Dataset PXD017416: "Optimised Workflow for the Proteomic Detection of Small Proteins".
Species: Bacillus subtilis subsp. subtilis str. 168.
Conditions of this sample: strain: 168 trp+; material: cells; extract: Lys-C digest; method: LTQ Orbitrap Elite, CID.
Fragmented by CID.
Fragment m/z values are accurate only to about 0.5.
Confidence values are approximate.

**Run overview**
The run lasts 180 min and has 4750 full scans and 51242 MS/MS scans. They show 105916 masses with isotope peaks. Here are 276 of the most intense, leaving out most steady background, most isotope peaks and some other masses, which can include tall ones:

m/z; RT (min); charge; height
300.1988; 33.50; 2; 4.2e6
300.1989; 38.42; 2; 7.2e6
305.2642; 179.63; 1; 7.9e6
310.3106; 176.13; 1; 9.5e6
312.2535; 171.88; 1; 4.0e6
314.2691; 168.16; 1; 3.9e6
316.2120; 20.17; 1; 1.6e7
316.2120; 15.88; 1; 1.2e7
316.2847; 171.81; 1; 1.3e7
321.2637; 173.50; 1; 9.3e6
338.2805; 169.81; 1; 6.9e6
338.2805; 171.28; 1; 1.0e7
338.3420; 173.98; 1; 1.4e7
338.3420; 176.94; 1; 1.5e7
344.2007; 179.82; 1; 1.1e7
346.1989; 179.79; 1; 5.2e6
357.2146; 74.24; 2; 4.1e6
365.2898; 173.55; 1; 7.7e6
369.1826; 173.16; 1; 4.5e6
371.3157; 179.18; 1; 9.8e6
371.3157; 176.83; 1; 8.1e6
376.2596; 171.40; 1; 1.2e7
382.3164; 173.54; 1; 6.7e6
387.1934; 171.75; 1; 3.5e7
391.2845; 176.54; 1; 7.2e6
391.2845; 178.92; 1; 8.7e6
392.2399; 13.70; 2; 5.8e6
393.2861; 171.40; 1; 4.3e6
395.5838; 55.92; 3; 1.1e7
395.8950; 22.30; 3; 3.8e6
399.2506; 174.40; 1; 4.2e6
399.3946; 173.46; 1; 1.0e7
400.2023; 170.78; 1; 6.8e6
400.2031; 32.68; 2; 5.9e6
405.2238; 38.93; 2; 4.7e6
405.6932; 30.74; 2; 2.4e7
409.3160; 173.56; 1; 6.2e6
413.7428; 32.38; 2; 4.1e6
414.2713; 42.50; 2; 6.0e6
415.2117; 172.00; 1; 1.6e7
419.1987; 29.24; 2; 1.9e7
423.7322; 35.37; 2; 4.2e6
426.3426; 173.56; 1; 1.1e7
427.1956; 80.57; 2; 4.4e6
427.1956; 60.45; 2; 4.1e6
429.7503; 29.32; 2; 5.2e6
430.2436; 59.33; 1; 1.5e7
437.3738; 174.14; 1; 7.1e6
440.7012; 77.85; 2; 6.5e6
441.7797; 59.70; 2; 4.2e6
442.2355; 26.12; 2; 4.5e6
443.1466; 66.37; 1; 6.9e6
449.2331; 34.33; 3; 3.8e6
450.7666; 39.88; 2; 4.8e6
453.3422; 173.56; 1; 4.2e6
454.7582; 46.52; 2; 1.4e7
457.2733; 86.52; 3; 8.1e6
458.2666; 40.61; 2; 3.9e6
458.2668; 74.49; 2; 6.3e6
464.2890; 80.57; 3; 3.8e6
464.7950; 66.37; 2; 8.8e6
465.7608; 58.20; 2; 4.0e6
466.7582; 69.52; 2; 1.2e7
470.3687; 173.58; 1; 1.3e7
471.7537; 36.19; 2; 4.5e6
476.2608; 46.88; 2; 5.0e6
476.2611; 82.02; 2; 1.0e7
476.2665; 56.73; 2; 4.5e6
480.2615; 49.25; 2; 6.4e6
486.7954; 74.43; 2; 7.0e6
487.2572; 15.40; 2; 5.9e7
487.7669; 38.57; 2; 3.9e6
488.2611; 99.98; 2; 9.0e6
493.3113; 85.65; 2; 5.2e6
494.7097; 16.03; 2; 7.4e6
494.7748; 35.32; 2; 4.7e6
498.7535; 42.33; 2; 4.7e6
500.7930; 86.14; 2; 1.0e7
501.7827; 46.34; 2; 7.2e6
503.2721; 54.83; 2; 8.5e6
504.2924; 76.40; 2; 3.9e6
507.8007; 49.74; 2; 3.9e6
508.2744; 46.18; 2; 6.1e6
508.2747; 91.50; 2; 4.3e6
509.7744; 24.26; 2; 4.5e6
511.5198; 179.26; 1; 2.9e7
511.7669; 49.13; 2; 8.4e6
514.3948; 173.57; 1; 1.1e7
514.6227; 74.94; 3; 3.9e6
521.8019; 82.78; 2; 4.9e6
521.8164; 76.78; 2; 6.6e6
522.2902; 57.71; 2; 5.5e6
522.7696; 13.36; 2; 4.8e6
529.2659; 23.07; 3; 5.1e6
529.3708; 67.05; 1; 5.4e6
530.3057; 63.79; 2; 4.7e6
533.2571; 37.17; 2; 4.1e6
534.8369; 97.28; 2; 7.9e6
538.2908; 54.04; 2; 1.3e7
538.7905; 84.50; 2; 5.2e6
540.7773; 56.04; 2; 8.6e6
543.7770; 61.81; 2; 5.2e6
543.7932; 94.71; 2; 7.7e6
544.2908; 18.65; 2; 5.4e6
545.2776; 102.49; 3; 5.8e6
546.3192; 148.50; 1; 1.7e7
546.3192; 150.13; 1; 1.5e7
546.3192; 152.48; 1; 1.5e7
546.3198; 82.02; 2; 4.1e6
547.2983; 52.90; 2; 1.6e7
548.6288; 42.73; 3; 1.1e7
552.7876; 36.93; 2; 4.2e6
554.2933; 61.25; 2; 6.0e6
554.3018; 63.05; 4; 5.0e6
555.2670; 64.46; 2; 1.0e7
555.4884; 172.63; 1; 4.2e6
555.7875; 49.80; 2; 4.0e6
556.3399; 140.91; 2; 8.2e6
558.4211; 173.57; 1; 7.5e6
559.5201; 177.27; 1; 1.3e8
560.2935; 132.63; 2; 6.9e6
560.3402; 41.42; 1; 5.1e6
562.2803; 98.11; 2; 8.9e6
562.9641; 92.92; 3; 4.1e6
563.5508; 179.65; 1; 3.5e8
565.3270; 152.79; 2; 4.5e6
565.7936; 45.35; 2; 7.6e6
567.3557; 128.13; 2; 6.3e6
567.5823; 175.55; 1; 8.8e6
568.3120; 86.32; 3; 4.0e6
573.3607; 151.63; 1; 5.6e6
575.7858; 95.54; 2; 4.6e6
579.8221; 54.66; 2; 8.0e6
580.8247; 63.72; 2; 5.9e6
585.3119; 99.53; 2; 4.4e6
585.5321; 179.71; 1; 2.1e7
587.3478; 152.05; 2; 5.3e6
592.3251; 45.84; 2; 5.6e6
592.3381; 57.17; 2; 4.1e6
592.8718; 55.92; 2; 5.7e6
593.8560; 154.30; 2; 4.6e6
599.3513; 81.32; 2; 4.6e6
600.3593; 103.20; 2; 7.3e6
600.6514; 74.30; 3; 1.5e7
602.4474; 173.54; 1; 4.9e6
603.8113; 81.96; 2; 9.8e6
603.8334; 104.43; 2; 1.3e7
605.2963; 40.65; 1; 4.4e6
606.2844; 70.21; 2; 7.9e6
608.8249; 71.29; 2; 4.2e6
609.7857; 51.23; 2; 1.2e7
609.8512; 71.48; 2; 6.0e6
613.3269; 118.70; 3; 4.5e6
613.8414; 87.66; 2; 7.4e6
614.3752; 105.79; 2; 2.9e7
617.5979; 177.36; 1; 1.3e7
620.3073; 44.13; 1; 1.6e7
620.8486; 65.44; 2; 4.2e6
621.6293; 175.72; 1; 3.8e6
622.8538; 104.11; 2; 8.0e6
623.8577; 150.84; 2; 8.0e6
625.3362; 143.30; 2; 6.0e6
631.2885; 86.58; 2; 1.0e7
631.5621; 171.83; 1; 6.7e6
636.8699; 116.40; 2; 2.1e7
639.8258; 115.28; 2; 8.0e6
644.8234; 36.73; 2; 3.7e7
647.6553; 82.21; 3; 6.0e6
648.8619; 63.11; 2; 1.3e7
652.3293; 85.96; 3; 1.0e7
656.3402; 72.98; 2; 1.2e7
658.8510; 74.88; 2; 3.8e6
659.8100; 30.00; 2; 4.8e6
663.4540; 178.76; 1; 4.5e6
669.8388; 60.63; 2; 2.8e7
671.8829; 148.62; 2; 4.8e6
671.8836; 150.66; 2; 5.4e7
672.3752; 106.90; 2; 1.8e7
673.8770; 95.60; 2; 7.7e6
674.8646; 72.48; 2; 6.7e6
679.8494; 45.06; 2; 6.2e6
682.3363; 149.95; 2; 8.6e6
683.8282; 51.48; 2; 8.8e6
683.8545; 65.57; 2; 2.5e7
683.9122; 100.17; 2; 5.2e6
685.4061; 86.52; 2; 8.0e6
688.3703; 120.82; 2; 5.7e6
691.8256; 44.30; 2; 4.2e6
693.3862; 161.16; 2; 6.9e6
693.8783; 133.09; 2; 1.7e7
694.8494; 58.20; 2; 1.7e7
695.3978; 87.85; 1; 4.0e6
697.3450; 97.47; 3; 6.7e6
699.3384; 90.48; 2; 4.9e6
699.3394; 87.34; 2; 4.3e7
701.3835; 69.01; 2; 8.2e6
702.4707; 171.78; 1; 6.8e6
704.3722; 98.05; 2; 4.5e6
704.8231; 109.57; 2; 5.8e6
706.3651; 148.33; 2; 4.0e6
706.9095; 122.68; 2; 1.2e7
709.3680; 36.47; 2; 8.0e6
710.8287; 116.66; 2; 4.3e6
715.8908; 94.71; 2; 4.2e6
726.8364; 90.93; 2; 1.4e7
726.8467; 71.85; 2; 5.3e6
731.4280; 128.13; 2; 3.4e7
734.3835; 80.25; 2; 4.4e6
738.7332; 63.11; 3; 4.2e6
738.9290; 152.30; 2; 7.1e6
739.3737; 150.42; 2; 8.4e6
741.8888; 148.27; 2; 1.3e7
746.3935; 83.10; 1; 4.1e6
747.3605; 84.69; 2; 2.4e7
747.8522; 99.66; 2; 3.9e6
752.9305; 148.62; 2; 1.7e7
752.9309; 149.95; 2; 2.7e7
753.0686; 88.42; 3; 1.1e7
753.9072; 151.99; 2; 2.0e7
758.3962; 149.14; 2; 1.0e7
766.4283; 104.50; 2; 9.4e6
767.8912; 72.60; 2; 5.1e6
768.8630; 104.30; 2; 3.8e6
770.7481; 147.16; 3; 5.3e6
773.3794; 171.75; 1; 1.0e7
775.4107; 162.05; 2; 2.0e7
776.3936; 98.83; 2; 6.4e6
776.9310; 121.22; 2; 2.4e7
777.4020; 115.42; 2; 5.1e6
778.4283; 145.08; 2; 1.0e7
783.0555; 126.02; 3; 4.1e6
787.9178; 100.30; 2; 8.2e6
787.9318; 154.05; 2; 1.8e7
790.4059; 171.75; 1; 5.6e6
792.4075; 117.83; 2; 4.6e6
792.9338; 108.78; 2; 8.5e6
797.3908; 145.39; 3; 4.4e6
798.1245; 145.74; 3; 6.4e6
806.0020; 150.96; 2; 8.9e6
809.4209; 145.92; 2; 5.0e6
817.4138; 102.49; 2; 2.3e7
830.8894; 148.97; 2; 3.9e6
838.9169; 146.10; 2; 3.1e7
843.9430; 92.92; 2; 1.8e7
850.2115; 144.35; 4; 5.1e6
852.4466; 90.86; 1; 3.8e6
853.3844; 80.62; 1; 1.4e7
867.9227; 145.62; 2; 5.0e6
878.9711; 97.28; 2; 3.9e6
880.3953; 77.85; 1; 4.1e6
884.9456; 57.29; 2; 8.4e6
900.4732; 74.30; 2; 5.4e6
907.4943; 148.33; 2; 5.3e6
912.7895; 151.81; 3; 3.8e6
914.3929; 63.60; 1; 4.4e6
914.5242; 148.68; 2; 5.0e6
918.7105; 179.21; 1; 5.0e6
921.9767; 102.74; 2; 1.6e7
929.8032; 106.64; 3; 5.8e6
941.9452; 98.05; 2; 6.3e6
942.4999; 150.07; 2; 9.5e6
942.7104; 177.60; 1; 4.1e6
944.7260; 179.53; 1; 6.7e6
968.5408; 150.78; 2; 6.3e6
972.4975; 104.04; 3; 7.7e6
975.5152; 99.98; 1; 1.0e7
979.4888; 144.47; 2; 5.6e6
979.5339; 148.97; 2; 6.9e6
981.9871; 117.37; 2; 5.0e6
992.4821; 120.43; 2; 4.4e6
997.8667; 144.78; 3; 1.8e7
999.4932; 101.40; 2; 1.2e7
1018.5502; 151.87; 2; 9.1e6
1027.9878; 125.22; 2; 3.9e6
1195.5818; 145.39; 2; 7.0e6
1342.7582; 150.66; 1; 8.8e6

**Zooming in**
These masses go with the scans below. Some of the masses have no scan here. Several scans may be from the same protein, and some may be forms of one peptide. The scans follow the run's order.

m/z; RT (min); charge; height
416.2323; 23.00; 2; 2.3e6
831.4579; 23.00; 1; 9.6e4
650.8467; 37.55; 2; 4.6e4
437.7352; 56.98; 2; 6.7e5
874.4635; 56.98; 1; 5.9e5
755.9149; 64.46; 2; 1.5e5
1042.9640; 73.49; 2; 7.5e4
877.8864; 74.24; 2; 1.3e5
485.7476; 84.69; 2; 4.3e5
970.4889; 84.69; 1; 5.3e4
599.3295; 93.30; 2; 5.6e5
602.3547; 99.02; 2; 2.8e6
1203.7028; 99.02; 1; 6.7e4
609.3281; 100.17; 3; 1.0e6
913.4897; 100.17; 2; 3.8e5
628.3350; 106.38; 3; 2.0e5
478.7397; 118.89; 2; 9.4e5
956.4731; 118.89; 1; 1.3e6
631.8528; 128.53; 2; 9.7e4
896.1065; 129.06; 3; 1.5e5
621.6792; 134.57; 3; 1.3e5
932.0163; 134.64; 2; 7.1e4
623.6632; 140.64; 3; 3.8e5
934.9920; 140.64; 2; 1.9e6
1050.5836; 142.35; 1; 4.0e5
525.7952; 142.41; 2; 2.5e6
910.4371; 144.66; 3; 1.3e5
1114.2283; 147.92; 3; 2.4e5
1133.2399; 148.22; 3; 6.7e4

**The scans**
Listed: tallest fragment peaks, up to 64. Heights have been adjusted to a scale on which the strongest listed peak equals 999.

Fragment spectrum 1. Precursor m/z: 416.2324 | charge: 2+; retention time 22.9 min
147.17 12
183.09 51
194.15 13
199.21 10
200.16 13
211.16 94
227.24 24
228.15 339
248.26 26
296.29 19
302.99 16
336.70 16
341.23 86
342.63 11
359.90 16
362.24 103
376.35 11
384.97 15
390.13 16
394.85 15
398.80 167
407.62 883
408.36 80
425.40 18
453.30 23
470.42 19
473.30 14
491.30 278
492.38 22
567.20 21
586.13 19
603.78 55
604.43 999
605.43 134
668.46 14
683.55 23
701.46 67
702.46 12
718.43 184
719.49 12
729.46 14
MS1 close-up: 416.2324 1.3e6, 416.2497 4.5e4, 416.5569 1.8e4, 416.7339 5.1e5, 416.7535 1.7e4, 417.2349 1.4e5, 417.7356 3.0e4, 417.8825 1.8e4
Fragment assignments: 248.26 (y2 +TK); 362.24 (y3 +N); 491.30 (y4 +E); 604.43 (y5 +L); 718.43 (y6 +N); 228.15 (b2 +LN); 341.23 (b3 +L); 701.46 (y6-NH3); 211.16 (b2-NH3); 453.30 (b4-NH3); 567.20 (b5-NH3); 407.62 (p-H2O 2+); 492.38 (y4 isotope); 605.43 (y5 isotope); 702.46 (y6-NH3 isotope); 719.49 (y6 isotope)
Possible identities: {"LNLENTK": 0.99}

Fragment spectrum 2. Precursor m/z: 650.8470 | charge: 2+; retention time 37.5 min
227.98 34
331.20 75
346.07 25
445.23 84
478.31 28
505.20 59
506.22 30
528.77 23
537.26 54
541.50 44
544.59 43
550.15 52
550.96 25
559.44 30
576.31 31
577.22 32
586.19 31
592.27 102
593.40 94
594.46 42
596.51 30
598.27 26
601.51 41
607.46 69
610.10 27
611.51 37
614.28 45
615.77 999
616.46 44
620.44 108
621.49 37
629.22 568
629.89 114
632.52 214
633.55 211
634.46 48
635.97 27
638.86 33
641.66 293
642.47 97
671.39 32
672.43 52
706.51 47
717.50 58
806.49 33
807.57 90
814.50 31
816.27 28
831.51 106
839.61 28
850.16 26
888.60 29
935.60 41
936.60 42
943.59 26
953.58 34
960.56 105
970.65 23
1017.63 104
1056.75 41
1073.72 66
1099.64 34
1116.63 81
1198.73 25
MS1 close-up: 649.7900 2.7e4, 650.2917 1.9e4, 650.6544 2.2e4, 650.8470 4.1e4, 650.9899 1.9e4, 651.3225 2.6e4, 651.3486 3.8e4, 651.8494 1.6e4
Against scan 1, the neutral mass is about 469.23 Da heavier. Shifted by that mass: that scan's y2 to 717.50 (y6 here), y3 to 831.51 (y7 here), y4 to 960.56 (y8 here), y5 to 1073.72 (y9 here).
Fragment assignments: 331.20 (y3 +PSK); 445.23 (y4 +N); 616.46 (y5 +K(carb)); 717.50 (y6 +T); 831.51 (y7 +N); 960.56 (y8 +E); 1073.72 (y9 +L); 970.65 (b8); 814.50 (y7-NH3); 943.59 (y8-NH3); 839.61 (b7-NH3); 953.58 (b8-NH3); 641.66 (p-H2O 2+)
Possible identities: {"LNLENTK(carb)NPSK": 0.90}

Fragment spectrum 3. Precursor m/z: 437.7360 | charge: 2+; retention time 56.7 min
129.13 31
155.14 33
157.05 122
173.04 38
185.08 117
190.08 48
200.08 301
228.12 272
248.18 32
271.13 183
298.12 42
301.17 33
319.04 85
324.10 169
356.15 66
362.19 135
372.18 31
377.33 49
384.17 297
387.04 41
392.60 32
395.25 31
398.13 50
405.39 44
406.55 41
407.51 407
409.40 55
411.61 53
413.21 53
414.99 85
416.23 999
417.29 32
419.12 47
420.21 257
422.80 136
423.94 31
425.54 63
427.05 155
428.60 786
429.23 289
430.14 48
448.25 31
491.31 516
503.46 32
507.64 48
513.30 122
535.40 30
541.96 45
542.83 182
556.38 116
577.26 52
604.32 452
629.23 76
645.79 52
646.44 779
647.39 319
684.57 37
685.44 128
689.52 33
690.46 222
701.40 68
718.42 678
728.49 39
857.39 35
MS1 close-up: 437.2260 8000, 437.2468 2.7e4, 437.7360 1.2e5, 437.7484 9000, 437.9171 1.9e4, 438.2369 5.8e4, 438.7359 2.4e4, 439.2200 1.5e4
Compared with scan 1, the neutral mass is about 43.01 Da heavier. Recurring here: scan 1's y2, y3, y4, y5 and y6. Shifted by that mass: scan 1's b2 to 271.13, b3 to 384.17.
Fragment assignments: 248.18 (y2 +TK); 362.19 (y3 +N); 491.31 (y4 +E); 604.32 (y5 +L); 718.42 (y6 +N); 157.05 (b1 +(carb)-L); 271.13 (b2 +N); 384.17 (b3 +L); 513.30 (b4 +E); 728.49 (b6 +NT); 701.40 (y6-NH3); 356.15 (a3); 428.60 (p-H2O 2+)
Possible identities: {"(carb)-LNLENTK": 0.90}

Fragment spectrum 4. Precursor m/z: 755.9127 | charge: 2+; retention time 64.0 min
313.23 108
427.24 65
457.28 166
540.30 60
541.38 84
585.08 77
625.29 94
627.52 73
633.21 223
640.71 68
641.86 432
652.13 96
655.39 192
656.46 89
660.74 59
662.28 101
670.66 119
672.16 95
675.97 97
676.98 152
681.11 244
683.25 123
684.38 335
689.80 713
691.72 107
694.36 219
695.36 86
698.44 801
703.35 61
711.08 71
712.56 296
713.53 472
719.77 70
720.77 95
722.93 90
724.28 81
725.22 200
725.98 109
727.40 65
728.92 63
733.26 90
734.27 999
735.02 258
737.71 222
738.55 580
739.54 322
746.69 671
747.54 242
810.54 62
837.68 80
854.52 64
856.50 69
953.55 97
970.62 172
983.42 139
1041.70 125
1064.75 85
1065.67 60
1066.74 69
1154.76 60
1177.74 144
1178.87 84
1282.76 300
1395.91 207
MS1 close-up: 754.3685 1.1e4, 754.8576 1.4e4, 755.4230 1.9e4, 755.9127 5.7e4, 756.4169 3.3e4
Fragment assignments: 541.38 (y5); 655.39 (y6 +N); 1041.70 (y9 +NTK(carb)); 856.50 (b7); 970.62 (b8 +N); 1154.76 (b10 +PS); 1282.76 (b11 +K); 1395.91 (b12 +L); 698.44 (b12 2+); 427.24 (y4-NH3); 953.55 (b8-NH3); 313.23 (a3); 746.69 (p-H2O 2+); 656.46 (y6 isotope)
Possible identities: {"LNLENTK(carb)NPSKLP": 0.45, "(carb)-LNLENTKNPSKLP": 0.35, "anything else": 0.20}
Same sequence; the site is what is uncertain.

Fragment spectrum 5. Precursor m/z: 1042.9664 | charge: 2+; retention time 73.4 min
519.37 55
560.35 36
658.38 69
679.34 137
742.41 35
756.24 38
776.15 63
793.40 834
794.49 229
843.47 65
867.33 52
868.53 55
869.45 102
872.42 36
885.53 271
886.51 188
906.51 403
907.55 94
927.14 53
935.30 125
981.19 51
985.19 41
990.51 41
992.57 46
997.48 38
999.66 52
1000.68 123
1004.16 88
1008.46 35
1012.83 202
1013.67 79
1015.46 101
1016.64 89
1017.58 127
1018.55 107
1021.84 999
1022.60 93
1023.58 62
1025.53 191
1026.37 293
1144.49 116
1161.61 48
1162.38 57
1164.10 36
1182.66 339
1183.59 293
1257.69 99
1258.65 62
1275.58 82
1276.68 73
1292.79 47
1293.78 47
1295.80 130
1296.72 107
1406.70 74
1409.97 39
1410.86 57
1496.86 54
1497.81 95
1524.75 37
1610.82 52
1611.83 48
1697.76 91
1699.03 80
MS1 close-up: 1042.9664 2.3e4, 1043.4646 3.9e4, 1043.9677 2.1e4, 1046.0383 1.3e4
Fragment assignments: 519.37 (y4); 679.34 (y5 +C(cam)); 793.40 (y6 +N); 906.51 (y7 +I); 1182.66 (y9 +FE); 1295.80 (y10 +L); 1496.86 (y12 +SN); 1610.82 (y13 +N); 1697.76 (y14 +S); 935.30 (y15 2+ +K(carb)); 1292.79 (b11); 1406.70 (b12 +N); 1017.58 (y8-H2O); 658.38 (b6-H2O); 885.53 (b8-H2O); 1161.61 (b10-H2O); 1275.58 (b11-NH3); 794.49 (y6 isotope); 907.55 (y7 isotope); 1183.59 (y9 isotope); 1276.68 (b11-NH3 isotope); 1293.78 (b11 isotope); 1296.72 (y10 isotope); 1611.83 (y13 isotope)
Possible identities: {"ESK(carb)SNSNLFEINC(cam)NEEK": 0.75, "(carb)-ESKSNSNLFEINC(cam)NEEK": 0.10}
Same sequence; the site is what is uncertain.

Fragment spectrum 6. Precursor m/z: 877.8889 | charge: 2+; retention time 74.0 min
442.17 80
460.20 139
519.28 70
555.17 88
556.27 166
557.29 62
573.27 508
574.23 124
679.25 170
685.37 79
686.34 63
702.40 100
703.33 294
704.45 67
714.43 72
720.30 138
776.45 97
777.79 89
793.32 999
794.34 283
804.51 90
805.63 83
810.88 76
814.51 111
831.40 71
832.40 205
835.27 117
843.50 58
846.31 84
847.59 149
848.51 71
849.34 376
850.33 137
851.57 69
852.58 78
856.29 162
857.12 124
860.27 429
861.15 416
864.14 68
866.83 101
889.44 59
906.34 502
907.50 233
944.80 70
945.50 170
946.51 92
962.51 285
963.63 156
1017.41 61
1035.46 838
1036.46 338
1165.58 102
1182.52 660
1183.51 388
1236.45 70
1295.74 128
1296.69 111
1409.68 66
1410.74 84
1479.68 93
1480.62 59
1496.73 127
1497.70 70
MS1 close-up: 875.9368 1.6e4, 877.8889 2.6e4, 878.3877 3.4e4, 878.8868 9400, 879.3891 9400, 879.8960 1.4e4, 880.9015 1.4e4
Fragment assignments: 519.28 (y4); 679.25 (y5 +C(cam)); 793.32 (y6 +N); 906.34 (y7 +I); 1035.46 (y8 +E); 1182.52 (y9 +F); 1295.74 (y10 +L); 1409.68 (y11 +N); 1496.73 (y12 +S); 460.20 (b4); 573.27 (b5 +L); 720.30 (b6 +F); 849.34 (b7 +E); 962.51 (b8 +I); 1236.45 (b10 +NC(cam)); 889.44 (y7-NH3); 1017.41 (y8-H2O); 1165.58 (y9-NH3); 442.17 (b4-H2O); 555.17 (b5-H2O); 556.27 (b5-NH3); 702.40 (b6-H2O); 703.33 (b6-NH3); 831.40 (b7-H2O); 832.40 (b7-NH3); 945.50 (b8-NH3); 1479.68 (b12 or y12-NH3); 557.29 (b5-NH3 isotope); 574.23 (b5 isotope); 704.45 (b6-NH3 isotope); 794.34 (y6 isotope); 850.33 (b7 isotope); 907.50 (y7 isotope); 946.51 (b8-NH3 isotope); 963.63 (b8 isotope); 1036.46 (y8 isotope); 1183.51 (y9 isotope); 1296.69 (y10 isotope); 1497.70 (y12 isotope)
Possible identities: {"(cam)-SNSNLFEINC(cam)NEEK": 0.80, "anything else": 0.20}

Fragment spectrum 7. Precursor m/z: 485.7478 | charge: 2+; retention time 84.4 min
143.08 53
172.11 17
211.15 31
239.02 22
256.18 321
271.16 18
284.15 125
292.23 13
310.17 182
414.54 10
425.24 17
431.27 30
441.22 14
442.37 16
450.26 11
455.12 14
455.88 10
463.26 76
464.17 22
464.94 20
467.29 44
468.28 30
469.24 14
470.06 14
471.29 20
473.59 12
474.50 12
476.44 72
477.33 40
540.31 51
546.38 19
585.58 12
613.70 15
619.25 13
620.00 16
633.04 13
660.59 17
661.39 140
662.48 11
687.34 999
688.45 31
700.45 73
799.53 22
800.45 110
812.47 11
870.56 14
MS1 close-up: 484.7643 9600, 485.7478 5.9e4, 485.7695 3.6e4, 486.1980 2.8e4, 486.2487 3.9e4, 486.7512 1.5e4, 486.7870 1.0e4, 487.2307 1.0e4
Fragment assignments: 310.17 (y2 +YK); 540.31 (y4 +DD); 687.34 (y5 +F); 800.45 (y6 +I); 284.15 (b2 +(cam)-II); 431.27 (b3 +F); 661.39 (b5 +DD); 143.08 (a1); 256.18 (a2); 662.48 (b5 isotope); 688.45 (y5 isotope)
Possible identities: {"(cam)-IIFDDYK": 0.85, "anything else": 0.15}

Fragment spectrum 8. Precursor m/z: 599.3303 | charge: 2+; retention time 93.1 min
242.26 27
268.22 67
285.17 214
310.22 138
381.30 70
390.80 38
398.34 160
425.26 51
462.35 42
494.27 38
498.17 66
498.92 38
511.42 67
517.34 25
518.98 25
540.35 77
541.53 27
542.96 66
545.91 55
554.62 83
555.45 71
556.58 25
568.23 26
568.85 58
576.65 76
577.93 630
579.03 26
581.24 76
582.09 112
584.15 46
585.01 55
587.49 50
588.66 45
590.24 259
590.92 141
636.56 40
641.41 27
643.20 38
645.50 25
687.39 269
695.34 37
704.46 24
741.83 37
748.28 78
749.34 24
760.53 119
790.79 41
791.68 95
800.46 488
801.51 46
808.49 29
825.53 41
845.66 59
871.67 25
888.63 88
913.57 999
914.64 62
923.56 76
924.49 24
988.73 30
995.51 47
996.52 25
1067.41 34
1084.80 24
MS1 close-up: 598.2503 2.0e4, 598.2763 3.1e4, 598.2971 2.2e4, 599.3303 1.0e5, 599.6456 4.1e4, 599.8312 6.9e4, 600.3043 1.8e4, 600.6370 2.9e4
Relative to scan 7, the neutral mass is about 227.16 Da heavier. Shared peaks include scan 7's y2, y4, y5 and y6. Shifted by that mass: that scan's b2 to 511.42 (b4 here), b5 to 888.63 (b7 here).
Fragment assignments: 310.22 (y2 +YK); 425.26 (y3 +D); 540.35 (y4 +D); 687.39 (y5 +F); 800.46 (y6 +I); 913.57 (y7 +I); 285.17 (b2 +IK(carb)); 398.34 (b3 +I); 511.42 (b4 +I); 888.63 (b7 +FDD); 268.22 (b2-NH3); 381.30 (b3-NH3); 641.41 (b5-NH3); 590.24 (p-H2O 2+); 541.53 (y4 isotope); 801.51 (y6 isotope); 914.64 (y7 isotope)
Possible identities: {"IK(carb)IIFDDYK": 0.90}

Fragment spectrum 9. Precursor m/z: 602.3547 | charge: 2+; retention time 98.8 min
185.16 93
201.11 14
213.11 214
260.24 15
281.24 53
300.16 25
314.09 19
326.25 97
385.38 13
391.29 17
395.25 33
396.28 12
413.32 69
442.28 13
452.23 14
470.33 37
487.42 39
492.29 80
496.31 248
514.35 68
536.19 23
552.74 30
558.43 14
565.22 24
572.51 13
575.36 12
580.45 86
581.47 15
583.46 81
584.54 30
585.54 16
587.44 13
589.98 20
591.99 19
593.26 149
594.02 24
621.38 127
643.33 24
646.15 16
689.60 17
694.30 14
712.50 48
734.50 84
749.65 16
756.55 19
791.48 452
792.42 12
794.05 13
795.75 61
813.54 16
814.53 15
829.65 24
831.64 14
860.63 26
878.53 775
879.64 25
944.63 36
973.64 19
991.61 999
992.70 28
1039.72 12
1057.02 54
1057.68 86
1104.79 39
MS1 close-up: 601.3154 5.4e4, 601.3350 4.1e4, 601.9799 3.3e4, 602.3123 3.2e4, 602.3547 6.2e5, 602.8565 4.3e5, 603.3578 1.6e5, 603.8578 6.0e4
Fragment assignments: 492.29 (y4); 621.38 (y5 +E); 734.50 (y6 +I); 791.48 (y7 +G); 878.53 (y8 +S); 991.61 (y9 +I); 496.31 (y9 2+); 1104.79 (y10 +L); 213.11 (b2 +VL); 326.25 (b3 +I); 413.32 (b4 +S); 470.33 (b5 +G); 583.46 (b6 +I); 712.50 (b7 +E); 813.54 (b8 +T); 944.63 (b9 +M); 1057.68 (b10 +I); 860.63 (y8-H2O); 487.42 (y9-H2O 2+); 395.25 (b4-H2O); 185.16 (a2); 593.26 (p-H2O 2+); 396.28 (b4-H2O isotope); 584.54 (b6 isotope); 792.42 (y7 isotope); 879.64 (y8 isotope); 992.70 (y9 isotope)
Possible identities: {"VLISGIETMIK": 0.99}

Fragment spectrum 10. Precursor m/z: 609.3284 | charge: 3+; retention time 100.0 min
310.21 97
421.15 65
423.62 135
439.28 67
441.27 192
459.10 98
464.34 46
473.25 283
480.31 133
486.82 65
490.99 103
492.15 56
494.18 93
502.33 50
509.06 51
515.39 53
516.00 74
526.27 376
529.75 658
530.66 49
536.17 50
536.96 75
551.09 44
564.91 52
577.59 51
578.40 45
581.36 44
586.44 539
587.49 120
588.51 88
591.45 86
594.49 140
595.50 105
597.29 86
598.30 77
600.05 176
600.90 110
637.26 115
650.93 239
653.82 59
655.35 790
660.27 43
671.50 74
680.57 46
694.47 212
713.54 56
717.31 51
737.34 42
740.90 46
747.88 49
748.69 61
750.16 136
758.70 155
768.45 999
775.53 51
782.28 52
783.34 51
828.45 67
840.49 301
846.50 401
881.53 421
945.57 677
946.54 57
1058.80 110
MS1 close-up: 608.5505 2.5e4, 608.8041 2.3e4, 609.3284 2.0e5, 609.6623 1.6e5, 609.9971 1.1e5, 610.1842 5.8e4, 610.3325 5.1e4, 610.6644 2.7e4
Fragment assignments: 310.21 (y2 +YK); 439.28 (y3 +E); 526.27 (y4 +S); 655.35 (y5 +E); 768.45 (y6 +L); 881.53 (y7 +L); 441.27 (y7 2+); 490.99 (y8 2+ +V); 775.53 (b7); 846.50 (b8 +A); 945.57 (b9 +V); 473.25 (b9 2+); 1058.80 (b10 +L); 529.75 (b10 2+); 586.44 (b11 2+ +L); 650.93 (b12 2+ +E); 694.47 (b13 2+ +S); 840.49 (b15 2+ +EY); 637.26 (y5-H2O); 671.50 (b6-NH3); 750.16 (b14-H2O 2+); 946.54 (b9 isotope)
Possible identities: {"AVVRDFSAVLLESEYK": 0.99}

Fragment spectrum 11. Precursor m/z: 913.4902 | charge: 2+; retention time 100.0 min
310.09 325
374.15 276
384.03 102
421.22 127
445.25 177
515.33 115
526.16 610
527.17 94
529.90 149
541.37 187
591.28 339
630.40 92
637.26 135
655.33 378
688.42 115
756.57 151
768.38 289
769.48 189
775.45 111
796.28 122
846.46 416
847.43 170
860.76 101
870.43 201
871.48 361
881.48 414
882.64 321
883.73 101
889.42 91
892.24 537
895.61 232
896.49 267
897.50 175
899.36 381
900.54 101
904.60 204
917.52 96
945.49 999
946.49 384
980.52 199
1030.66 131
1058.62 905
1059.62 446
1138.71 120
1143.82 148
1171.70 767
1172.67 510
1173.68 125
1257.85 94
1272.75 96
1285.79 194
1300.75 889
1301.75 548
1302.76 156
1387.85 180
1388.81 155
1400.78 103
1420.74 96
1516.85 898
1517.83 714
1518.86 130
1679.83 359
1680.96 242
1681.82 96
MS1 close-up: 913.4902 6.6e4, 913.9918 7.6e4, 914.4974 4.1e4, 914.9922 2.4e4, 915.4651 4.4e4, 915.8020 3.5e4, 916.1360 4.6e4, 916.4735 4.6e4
Same neutral mass as scan 10, at another charge and at about the same time. Recurring here: that scan's b8, b9, b10, b10 2+, y2, y5, y6 and y7.
Fragment assignments: 310.09 (y2 +YK); 655.33 (y5 +ESE); 768.38 (y6 +L); 881.48 (y7 +L); 980.52 (y8 +V); 1138.71 (y10 +SA); 1285.79 (y11 +F); 1400.78 (y12 +D); 541.37 (b5); 688.42 (b6 +F); 775.45 (b7 +S); 846.46 (b8 +A); 945.49 (b9 +V); 1058.62 (b10 +L); 529.90 (b10 2+); 1171.70 (b11 +L); 1300.75 (b12 +E); 1387.85 (b13 +S); 1516.85 (b14 +E); 1679.83 (b15 +Y); 421.22 (y3-H2O); 637.26 (y5-H2O); 917.52 (a9); 1030.66 (a10); 1272.75 (a12); 526.16 (y4 or y9 2+); 904.60 (p-H2O 2+); 847.43 (b8 isotope); 946.49 (b9 isotope); 1059.62 (b10 isotope); 1172.67 (b11 isotope); 1301.75 (b12 isotope); 1388.81 (b13 isotope); 1517.83 (b14 isotope); 1680.96 (b15 isotope)
Possible identities: {"AVVRDFSAVLLESEYK": 0.99}

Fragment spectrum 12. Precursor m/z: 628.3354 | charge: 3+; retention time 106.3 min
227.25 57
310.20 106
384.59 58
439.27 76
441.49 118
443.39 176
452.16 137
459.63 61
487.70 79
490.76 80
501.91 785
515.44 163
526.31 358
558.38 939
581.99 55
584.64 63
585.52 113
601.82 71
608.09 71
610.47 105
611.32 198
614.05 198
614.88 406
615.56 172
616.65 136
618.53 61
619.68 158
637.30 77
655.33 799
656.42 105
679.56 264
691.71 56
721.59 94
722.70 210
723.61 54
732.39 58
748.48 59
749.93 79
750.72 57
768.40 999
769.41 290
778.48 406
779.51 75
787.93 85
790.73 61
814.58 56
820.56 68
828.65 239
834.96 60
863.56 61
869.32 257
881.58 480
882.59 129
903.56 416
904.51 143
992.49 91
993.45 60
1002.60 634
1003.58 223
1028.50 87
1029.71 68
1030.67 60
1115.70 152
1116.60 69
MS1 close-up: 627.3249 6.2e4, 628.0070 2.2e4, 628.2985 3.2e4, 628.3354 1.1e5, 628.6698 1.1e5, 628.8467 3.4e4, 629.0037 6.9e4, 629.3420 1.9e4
Relative to scan 11, this peptide measures about 57.02 Da heavier. The peaks in common include scan 11's y2, y5, y6 and y7. Moved by the same mass, divided by the ion's charge: scan 11's b8 to 903.56, b9 to 1002.60, b10 to 1115.70, b10 2+ to 558.38.
Fragment assignments: 310.20 (y2 +YK); 439.27 (y3 +E); 526.31 (y4 +S); 655.33 (y5 +E); 768.40 (y6 +L); 881.58 (y7 +L); 441.49 (y7 2+); 490.76 (y8 2+ +V); 828.65 (y14 2+); 903.56 (b8); 452.16 (b8 2+); 1002.60 (b9 +V); 501.91 (b9 2+); 1115.70 (b10 +L); 558.38 (b10 2+); 614.88 (b11 2+ +L); 679.56 (b12 2+ +E); 637.30 (y5-H2O); 863.56 (y7-H2O); 443.39 (b8-H2O 2+); 778.48 (b14-H2O 2+ or y13 2+); 869.32 (b15 2+ or y15-H2O 2+); 656.42 (y5 isotope); 769.41 (y6 isotope); 882.59 (y7 isotope); 904.51 (b8 isotope); 1003.58 (b9 isotope); 1116.60 (b10 isotope)
Possible identities: {"(cam)-AVVRDFSAVLLESEYK": 0.55, "anything else": 0.45}

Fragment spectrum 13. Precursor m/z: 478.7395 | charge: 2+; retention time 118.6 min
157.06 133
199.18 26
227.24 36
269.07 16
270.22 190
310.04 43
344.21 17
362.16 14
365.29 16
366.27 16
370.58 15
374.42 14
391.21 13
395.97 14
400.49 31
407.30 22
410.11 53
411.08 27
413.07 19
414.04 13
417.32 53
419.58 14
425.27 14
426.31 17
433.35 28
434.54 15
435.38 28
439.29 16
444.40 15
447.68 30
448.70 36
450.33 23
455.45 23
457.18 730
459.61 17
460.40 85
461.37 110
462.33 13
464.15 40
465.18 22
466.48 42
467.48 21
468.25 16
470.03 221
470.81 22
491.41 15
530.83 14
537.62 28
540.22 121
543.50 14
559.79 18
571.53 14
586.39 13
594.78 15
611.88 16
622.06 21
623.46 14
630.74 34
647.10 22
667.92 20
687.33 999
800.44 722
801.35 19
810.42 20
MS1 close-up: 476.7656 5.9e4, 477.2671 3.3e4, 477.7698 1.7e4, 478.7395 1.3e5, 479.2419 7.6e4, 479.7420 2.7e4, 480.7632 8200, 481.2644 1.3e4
Compared with scan 7, the neutral mass is about 14.02 Da lighter. Recurring here: that scan's y4, y5 and y6. Moved by the same mass: scan 7's b2 to 270.22, b3 to 417.32.
Fragment assignments: 540.22 (y4); 687.33 (y5 +F); 800.44 (y6 +I); 157.06 (b1 +(carb)-I); 270.22 (b2 +I); 417.32 (b3 +F); 407.30 (y3-H2O); 470.03 (p-H2O 2+); 801.35 (y6 isotope)
Possible identities: {"(carb)-IIFDDYK": 0.85, "anything else": 0.15}

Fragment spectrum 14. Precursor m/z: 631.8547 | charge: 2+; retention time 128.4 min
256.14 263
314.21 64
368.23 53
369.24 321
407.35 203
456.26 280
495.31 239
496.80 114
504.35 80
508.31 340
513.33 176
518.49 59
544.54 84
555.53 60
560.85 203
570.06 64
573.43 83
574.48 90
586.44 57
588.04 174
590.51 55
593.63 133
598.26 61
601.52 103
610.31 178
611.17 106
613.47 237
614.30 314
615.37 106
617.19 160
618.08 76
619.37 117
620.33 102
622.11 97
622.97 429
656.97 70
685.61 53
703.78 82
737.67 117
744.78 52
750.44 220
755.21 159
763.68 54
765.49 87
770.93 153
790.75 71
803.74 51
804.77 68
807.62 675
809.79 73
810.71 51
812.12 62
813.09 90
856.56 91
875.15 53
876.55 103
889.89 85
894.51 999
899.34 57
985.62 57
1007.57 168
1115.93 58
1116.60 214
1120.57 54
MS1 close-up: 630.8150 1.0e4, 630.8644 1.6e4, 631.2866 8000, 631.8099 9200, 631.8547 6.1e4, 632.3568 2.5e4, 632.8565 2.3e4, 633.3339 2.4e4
Fragment assignments: 407.35 (y3 +M(ox)IK); 508.31 (y4 +T); 750.44 (y6 +IE); 807.62 (y7 +G); 894.51 (y8 +S); 1007.57 (y9 +I); 504.35 (y9 2+); 1120.57 (y10 +L); 560.85 (y10 2+); 256.14 (b2 +(carb)-VL); 369.24 (b3 +I); 456.26 (b4 +S); 513.33 (b5 +G); 856.56 (b8 +IET); 1116.60 (b10 +M(ox)I); 619.37 (y5-H2O); 495.31 (b5-H2O); 985.62 (b9-H2O); 622.97 (p-H2O 2+)
Possible identities: {"(carb)-VLISGIETM(ox)IK": 0.90}

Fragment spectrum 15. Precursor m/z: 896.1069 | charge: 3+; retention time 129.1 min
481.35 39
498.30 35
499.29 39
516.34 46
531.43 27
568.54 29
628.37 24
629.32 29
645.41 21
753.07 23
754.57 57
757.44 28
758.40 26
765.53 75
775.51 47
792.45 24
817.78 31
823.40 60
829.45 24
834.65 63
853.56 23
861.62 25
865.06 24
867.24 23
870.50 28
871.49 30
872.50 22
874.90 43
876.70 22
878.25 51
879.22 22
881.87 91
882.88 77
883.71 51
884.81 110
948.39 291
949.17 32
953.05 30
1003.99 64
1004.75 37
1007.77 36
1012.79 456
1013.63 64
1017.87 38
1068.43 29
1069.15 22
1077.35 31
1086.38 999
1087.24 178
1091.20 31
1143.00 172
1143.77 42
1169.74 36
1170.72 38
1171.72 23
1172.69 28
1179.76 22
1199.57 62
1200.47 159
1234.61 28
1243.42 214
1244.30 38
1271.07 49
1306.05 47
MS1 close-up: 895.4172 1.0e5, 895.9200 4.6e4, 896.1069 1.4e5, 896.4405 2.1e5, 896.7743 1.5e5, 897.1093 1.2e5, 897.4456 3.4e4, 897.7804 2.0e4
Fragment assignments: 531.43 (y5); 765.53 (y7 +SF); 754.57 (y13 2+); 948.39 (y16 2+ +INC(cam)); 1012.79 (y17 2+ +E); 1086.38 (y18 2+ +F); 1143.00 (y19 2+ +L); 1199.57 (y20 2+ +N); 1243.42 (y21 2+ +S); 516.34 (b5); 792.45 (b7 +FE)
Possible identities: {"SNSNLFEINC(cam)NEEKLESFVTALK": 0.99}

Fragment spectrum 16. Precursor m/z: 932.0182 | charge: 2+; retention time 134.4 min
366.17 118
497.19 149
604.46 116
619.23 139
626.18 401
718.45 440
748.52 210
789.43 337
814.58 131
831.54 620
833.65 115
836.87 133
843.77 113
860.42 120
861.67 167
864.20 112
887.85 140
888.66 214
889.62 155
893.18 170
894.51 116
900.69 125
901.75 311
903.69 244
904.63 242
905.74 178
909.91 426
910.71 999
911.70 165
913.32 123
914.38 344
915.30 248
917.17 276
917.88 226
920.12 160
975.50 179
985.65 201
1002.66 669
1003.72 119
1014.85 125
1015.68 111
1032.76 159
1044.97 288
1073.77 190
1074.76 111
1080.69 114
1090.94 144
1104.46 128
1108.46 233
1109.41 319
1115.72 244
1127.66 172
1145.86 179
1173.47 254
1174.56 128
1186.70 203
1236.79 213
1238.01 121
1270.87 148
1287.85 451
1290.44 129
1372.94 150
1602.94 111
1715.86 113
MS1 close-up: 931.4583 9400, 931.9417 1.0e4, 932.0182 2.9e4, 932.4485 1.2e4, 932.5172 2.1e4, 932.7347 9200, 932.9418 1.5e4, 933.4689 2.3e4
Compared with scan 3, the neutral mass is about 988.56 Da heavier. Recurring here: scan 3's y5 and y6. Moved by the same mass: that scan's b1 to 1145.86 (b10 here), b3 to 1372.94 (b12 here).
Fragment assignments: 604.46 (y5); 718.45 (y6 +N); 831.54 (y7 +L); 1002.66 (y8 +K(carb)); 1115.72 (y9 +L); 1186.70 (y10 +A); 1287.85 (y11 +T); 748.52 (b7); 861.67 (b8 +L); 1032.76 (b9 +K(carb)); 1145.86 (b10 +L); 1372.94 (b12 +NL); 814.58 (y7-NH3); 985.65 (y8-NH3); 1602.94 (y14-H2O); 1127.66 (b10-H2O); 1003.72 (y8 isotope)
Possible identities: {"LESFVTALK(carb)LNLENTK": 0.90}

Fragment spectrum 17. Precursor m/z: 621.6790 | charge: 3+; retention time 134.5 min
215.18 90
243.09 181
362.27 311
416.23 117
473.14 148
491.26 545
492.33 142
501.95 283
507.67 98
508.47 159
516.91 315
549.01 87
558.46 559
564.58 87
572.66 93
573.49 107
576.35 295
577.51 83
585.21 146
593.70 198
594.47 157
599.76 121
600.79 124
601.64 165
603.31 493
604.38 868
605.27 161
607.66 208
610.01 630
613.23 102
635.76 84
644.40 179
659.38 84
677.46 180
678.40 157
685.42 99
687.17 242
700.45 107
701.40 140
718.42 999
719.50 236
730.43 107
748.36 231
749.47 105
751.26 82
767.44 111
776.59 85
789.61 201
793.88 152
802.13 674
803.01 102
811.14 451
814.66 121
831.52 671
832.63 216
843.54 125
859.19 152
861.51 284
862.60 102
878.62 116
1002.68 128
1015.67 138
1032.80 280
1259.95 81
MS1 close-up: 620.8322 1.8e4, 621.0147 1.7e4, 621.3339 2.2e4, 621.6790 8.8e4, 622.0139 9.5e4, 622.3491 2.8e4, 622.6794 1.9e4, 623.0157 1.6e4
The same neutral mass as scan 16, at another charge and at about the same time. Shared peaks include scan 16's b7, b8, y5, y6, y7 and y8.
Fragment assignments: 362.27 (y3 +NTK); 491.26 (y4 +E); 604.38 (y5 +L); 718.42 (y6 +N); 831.52 (y7 +L); 416.23 (y7 2+); 1002.68 (y8 +K(carb)); 501.95 (y8 2+); 558.46 (y9 2+ +L); 644.40 (y11 2+ +TA); 767.44 (y13 2+ +FV); 811.14 (y14 2+ +S); 243.09 (b2 +LE); 576.35 (b5 +SFV); 677.46 (b6 +T); 748.36 (b7 +A); 861.51 (b8 +L); 516.91 (b9 2+ +K(carb)); 573.49 (b10 2+ +L); 687.17 (b12 2+ +NL); 859.19 (b15 2+ +ENT); 700.45 (y6-H2O); 701.40 (y6-NH3); 802.13 (y14-H2O 2+); 659.38 (b6-H2O); 730.43 (b7-H2O); 843.54 (b8-H2O); 564.58 (b10-H2O 2+); 215.18 (a2); 492.33 (y4 isotope); 577.51 (b5 isotope); 605.27 (y5 isotope); 719.50 (y6 isotope); 749.47 (b7 isotope); 832.63 (y7 isotope); 862.60 (b8 isotope)
Possible identities: {"LESFVTALK(carb)LNLENTK": 0.90}

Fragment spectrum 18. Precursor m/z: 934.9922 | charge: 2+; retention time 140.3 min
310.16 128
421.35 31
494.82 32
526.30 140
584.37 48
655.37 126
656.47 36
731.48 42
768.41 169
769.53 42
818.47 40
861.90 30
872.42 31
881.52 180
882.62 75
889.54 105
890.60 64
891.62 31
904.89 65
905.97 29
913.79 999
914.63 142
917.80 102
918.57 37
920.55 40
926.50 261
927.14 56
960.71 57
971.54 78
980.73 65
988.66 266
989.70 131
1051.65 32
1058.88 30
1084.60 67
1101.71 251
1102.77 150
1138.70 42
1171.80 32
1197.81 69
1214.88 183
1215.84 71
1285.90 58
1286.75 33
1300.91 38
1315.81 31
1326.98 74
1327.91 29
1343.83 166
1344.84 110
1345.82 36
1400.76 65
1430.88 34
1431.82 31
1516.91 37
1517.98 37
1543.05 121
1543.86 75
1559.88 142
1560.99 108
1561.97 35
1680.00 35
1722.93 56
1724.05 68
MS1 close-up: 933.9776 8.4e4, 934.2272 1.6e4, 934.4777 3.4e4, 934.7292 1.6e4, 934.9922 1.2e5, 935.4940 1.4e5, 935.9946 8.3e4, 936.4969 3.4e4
Relative to scan 11, this peptide measures about 43.00 Da heavier. Shared peaks include that scan's y2, y5, y6, y7, y8, y10 and y12. Moved by the same mass: scan 11's b5 to 584.37, b6 to 731.48, b7 to 818.47, b8 to 889.54, b9 to 988.66.
Fragment assignments: 310.16 (y2 +YK); 526.30 (y4 +SE); 655.37 (y5 +E); 768.41 (y6 +L); 881.52 (y7 +L); 980.73 (y8 +V); 1051.65 (y9 +A); 1138.70 (y10 +S); 1400.76 (y12 +DF); 584.37 (b5); 731.48 (b6 +F); 818.47 (b7 +S); 889.54 (b8 +A); 988.66 (b9 +V); 1101.71 (b10 +L); 1214.88 (b11 +L); 1343.83 (b12 +E); 1430.88 (b13 +S); 1559.88 (b14 +E); 1722.93 (b15 +Y); 421.35 (y3-H2O); 872.42 (b8-NH3); 971.54 (b9-NH3); 1084.60 (b10-NH3); 1197.81 (b11-NH3); 1315.81 (a12); 656.47 (y5 isotope); 769.53 (y6 isotope); 882.62 (y7 isotope); 890.60 (b8 isotope); 989.70 (b9 isotope); 1102.77 (b10 isotope); 1215.84 (b11 isotope); 1344.84 (b12 isotope); 1431.82 (b13 isotope); 1560.99 (b14 isotope); 1724.05 (b15 isotope)
Possible identities: {"(carb)-AVVRDFSAVLLESEYK": 0.85, "anything else": 0.15}

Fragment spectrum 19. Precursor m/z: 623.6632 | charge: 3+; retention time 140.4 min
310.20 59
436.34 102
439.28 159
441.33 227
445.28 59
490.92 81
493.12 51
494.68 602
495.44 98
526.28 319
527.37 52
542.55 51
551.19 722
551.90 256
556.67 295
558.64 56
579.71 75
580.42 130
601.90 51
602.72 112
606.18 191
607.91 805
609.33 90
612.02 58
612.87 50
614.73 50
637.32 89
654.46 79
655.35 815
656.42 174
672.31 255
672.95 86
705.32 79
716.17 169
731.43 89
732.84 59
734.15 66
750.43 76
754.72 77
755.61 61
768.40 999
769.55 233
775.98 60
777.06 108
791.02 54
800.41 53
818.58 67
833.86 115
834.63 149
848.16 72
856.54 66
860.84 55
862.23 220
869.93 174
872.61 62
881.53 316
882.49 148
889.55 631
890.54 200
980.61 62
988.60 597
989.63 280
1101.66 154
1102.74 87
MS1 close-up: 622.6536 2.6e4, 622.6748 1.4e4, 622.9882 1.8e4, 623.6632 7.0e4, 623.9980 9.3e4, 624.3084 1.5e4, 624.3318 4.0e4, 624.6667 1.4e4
The same neutral mass as scan 18, at another charge and at about the same time. Shared peaks include scan 18's b9, b10, y2, y4, y5, y6, y7 and y8.
Fragment assignments: 310.20 (y2 +YK); 439.28 (y3 +E); 526.28 (y4 +S); 655.35 (y5 +E); 768.40 (y6 +L); 881.53 (y7 +L); 980.61 (y8 +V); 490.92 (y8 2+); 731.43 (b6); 818.58 (b7 +S); 889.55 (b8 +A); 445.28 (b8 2+); 988.60 (b9 +V); 494.68 (b9 2+); 1101.66 (b10 +L); 551.19 (b10 2+); 607.91 (b11 2+ +L); 672.31 (b12 2+ +E); 716.17 (b13 2+ +S); 862.23 (b15 2+ +EY); 637.32 (y5-H2O); 750.43 (y6-H2O); 800.41 (b7-H2O); 436.34 (b8-H2O 2+); 441.33 (a4 or y7 2+); 527.37 (y4 isotope); 656.42 (y5 isotope); 769.55 (y6 isotope); 882.49 (y7 isotope); 890.54 (b8 isotope); 989.63 (b9 isotope); 1102.74 (b10 isotope)
Possible identities: {"(carb)-AVVRDFSAVLLESEYK": 0.60, "anything else": 0.40}

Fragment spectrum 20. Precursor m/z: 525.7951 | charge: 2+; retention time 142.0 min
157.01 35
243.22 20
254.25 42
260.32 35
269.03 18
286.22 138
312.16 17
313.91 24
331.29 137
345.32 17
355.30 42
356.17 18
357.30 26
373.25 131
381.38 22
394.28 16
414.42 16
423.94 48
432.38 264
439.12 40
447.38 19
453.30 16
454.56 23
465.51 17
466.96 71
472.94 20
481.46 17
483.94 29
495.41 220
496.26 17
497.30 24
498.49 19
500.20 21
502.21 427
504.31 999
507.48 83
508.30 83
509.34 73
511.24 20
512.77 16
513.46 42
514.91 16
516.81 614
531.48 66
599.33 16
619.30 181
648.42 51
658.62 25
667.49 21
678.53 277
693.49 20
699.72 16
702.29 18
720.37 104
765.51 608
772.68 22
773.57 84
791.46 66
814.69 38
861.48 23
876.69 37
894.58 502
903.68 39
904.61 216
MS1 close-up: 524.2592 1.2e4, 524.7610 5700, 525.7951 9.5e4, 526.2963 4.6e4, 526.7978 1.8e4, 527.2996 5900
Fragment assignments: 260.32 (y2 +LK); 331.29 (y3 +A); 432.38 (y4 +T); 531.48 (y5 +V); 678.53 (y6 +F); 765.51 (y7 +S); 894.58 (y8 +E); 286.22 (b2 +(carb)-LE); 373.25 (b3 +S); 619.30 (b5 +FV); 720.37 (b6 +T); 791.46 (b7 +A); 904.61 (b8 +L); 243.22 (y2-NH3); 513.46 (y5-H2O); 355.30 (b3-H2O); 502.21 (b4-H2O); 773.57 (b7-H2O); 516.81 (p-H2O 2+)
Possible identities: {"(carb)-LESFVTALK": 0.90}

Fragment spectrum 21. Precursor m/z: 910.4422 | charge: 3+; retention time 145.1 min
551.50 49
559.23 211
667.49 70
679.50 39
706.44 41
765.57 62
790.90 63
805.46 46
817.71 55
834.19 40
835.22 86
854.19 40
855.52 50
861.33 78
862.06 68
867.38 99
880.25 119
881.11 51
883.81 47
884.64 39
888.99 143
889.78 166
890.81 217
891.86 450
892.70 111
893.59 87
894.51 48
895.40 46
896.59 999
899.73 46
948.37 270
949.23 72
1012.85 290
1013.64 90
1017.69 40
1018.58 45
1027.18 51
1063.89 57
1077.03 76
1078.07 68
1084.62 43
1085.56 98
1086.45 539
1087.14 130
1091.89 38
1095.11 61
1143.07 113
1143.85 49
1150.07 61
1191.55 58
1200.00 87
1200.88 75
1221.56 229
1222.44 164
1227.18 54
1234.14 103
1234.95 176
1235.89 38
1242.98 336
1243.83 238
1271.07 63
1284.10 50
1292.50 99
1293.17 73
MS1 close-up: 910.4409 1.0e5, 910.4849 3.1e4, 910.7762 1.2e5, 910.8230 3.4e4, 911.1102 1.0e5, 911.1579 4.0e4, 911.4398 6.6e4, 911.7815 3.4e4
Compared with scan 15, the neutral mass is about 43.01 Da heavier. Recurring here: scan 15's y7, y17 2+, y18 2+, y19 2+ and y21 2+. Shifted by that mass: that scan's b5 to 559.23, b7 to 835.22.
Fragment assignments: 765.57 (y7); 891.86 (y15 2+); 1012.85 (y17 2+ +EI); 1086.45 (y18 2+ +F); 1143.07 (y19 2+ +L); 1242.98 (y21 2+ +SN); 867.38 (y22 3+ +N); 559.23 (b5); 706.44 (b6 +F); 835.22 (b7 +E); 948.37 (b8 +I); 862.06 (b14 2+); 1292.50 (b22 2+); 1234.14 (y21-H2O 2+); 1200.00 (b20 2+ or y20 2+); 949.23 (b8 isotope)
Possible identities: {"(carb)-SNSNLFEINC(cam)NEEKLESFVTALK": 0.85, "anything else": 0.15}

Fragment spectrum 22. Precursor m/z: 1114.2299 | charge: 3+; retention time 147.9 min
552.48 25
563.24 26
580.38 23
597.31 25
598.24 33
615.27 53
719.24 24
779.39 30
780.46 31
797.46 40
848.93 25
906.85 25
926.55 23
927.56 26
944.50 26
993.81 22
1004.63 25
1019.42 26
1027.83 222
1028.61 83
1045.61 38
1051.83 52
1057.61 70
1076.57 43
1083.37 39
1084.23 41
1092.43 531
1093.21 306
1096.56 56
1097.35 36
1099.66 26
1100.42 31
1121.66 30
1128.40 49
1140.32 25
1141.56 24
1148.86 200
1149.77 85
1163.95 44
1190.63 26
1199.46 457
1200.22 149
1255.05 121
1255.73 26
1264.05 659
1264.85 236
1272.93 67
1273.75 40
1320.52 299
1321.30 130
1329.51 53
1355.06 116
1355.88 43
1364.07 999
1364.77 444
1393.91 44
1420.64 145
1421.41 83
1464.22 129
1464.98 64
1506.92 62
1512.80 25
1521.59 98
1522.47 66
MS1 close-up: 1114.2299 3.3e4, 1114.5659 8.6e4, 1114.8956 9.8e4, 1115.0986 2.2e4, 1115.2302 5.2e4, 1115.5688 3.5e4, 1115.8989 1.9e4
Fragment assignments: 1121.66 (y9); 848.93 (y14 2+); 1027.83 (y17 2+ +PFL); 1092.43 (y18 2+ +E); 1148.86 (y19 2+ +I); 1199.46 (y20 2+ +T); 1264.05 (y21 2+ +E); 1320.52 (y22 2+ +L); 1364.07 (y23 2+ +S); 1420.64 (y24 2+ +I); 1464.22 (y25 2+ +S); 1521.59 (y26 2+ +D); 615.27 (b6); 944.50 (b9 +SLE); 1045.61 (b10 +T); 597.31 (b6-H2O); 797.46 (b8-H2O); 1255.05 (y21-H2O 2+ or y21-NH3 2+); 1355.06 (y23-H2O 2+ or y23-NH3 2+)
Possible identities: {"GNQDSISLETIEPFLFLSIDQENGNYRIK": 0.99}

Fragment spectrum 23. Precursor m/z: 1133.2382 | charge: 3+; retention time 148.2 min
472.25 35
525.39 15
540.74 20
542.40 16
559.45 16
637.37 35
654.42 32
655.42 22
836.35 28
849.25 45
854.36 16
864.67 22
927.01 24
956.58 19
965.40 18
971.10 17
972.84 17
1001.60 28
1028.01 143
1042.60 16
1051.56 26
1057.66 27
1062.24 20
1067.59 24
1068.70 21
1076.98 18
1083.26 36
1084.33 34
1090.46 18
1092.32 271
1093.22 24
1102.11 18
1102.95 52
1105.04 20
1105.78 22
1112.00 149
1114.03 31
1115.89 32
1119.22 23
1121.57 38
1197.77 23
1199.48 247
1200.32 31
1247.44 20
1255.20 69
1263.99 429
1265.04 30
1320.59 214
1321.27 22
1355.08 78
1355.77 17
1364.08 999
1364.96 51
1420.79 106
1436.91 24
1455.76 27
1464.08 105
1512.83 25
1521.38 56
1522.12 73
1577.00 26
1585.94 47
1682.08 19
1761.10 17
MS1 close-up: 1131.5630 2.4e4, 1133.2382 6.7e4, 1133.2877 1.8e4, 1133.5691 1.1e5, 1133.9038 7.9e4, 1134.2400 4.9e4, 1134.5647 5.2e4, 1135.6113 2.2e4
Against scan 22, the neutral mass is about 57.02 Da heavier. Shared peaks include that scan's y17 2+, y18 2+, y20 2+, y21 2+, y22 2+, y23 2+, y25 2+ and y26 2+. Moved by the same mass: scan 22's b9 to 1001.60.
Fragment assignments: 864.67 (y7); 1121.57 (y9 +QE); 1436.91 (y12 +SID); 849.25 (y14 2+ +FL); 1028.01 (y17 2+ +PFL); 1092.32 (y18 2+ +E); 1199.48 (y20 2+ +TI); 1263.99 (y21 2+ +E); 1320.59 (y22 2+ +L); 1364.08 (y23 2+ +S); 1464.08 (y25 2+ +SI); 1521.38 (y26 2+ +D); 472.25 (b4); 1001.60 (b9); 1083.26 (y18-H2O 2+); 654.42 (b6-H2O); 1197.77 (b11-H2O)
Possible identities: {"(cam)-GNQDSISLETIEPFLFLSIDQENGNYRIK": 0.70, "anything else": 0.30}

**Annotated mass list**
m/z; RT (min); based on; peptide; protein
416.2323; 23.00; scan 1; LNLENTK; wapI
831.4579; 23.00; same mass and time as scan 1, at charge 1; LNLENTK; wapI
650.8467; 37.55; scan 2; LNLENTK(carb)NPSK; wapI
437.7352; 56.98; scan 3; (carb)-LNLENTK; wapI
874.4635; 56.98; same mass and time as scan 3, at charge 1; (carb)-LNLENTK; wapI
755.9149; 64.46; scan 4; LNLENTK(carb)NPSKLP (only a guess); wapI, if the peptide is right
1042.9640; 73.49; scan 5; ESK(carb)SNSNLFEINC(cam)NEEK (site uncertain); wapI
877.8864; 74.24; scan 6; (cam)-SNSNLFEINC(cam)NEEK (uncertain); wapI, if the peptide is right
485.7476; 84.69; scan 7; (cam)-IIFDDYK; wapI
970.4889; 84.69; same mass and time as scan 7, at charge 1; (cam)-IIFDDYK; wapI
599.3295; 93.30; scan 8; IK(carb)IIFDDYK; wapI
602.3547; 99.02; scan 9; VLISGIETMIK; wapI
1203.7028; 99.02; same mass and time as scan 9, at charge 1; VLISGIETMIK; wapI
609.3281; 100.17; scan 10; AVVRDFSAVLLESEYK; wapI
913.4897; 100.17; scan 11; AVVRDFSAVLLESEYK; wapI
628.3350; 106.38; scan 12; (cam)-AVVRDFSAVLLESEYK (uncertain); wapI, if the peptide is right
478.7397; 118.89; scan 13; (carb)-IIFDDYK; wapI
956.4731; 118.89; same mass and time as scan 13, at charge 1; (carb)-IIFDDYK; wapI
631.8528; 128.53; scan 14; (carb)-VLISGIETM(ox)IK; wapI
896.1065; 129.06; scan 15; SNSNLFEINC(cam)NEEKLESFVTALK; wapI
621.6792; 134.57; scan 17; LESFVTALK(carb)LNLENTK; wapI
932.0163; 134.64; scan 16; LESFVTALK(carb)LNLENTK; wapI
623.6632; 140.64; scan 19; (carb)-AVVRDFSAVLLESEYK (uncertain); wapI, if the peptide is right
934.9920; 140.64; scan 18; (carb)-AVVRDFSAVLLESEYK; wapI
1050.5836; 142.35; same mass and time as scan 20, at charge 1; (carb)-LESFVTALK; wapI
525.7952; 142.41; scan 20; (carb)-LESFVTALK; wapI
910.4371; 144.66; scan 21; (carb)-SNSNLFEINC(cam)NEEKLESFVTALK; wapI
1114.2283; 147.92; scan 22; GNQDSISLETIEPFLFLSIDQENGNYRIK; wapI
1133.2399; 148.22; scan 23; (cam)-GNQDSISLETIEPFLFLSIDQENGNYRIK (uncertain); wapI, if the peptide is right

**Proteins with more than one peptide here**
- Scans 1, 2, 3, 5, 7, 8, 9, 10, 11, 13, 14, 15, 16, 17, 18, 20, 21 and 22: 11 peptides of Immunity protein WapI (wapI, Q07836). These scans cover residues 39-140 of its 142 residues. Scans 4, 6, 12, 19 and 23 may belong here too.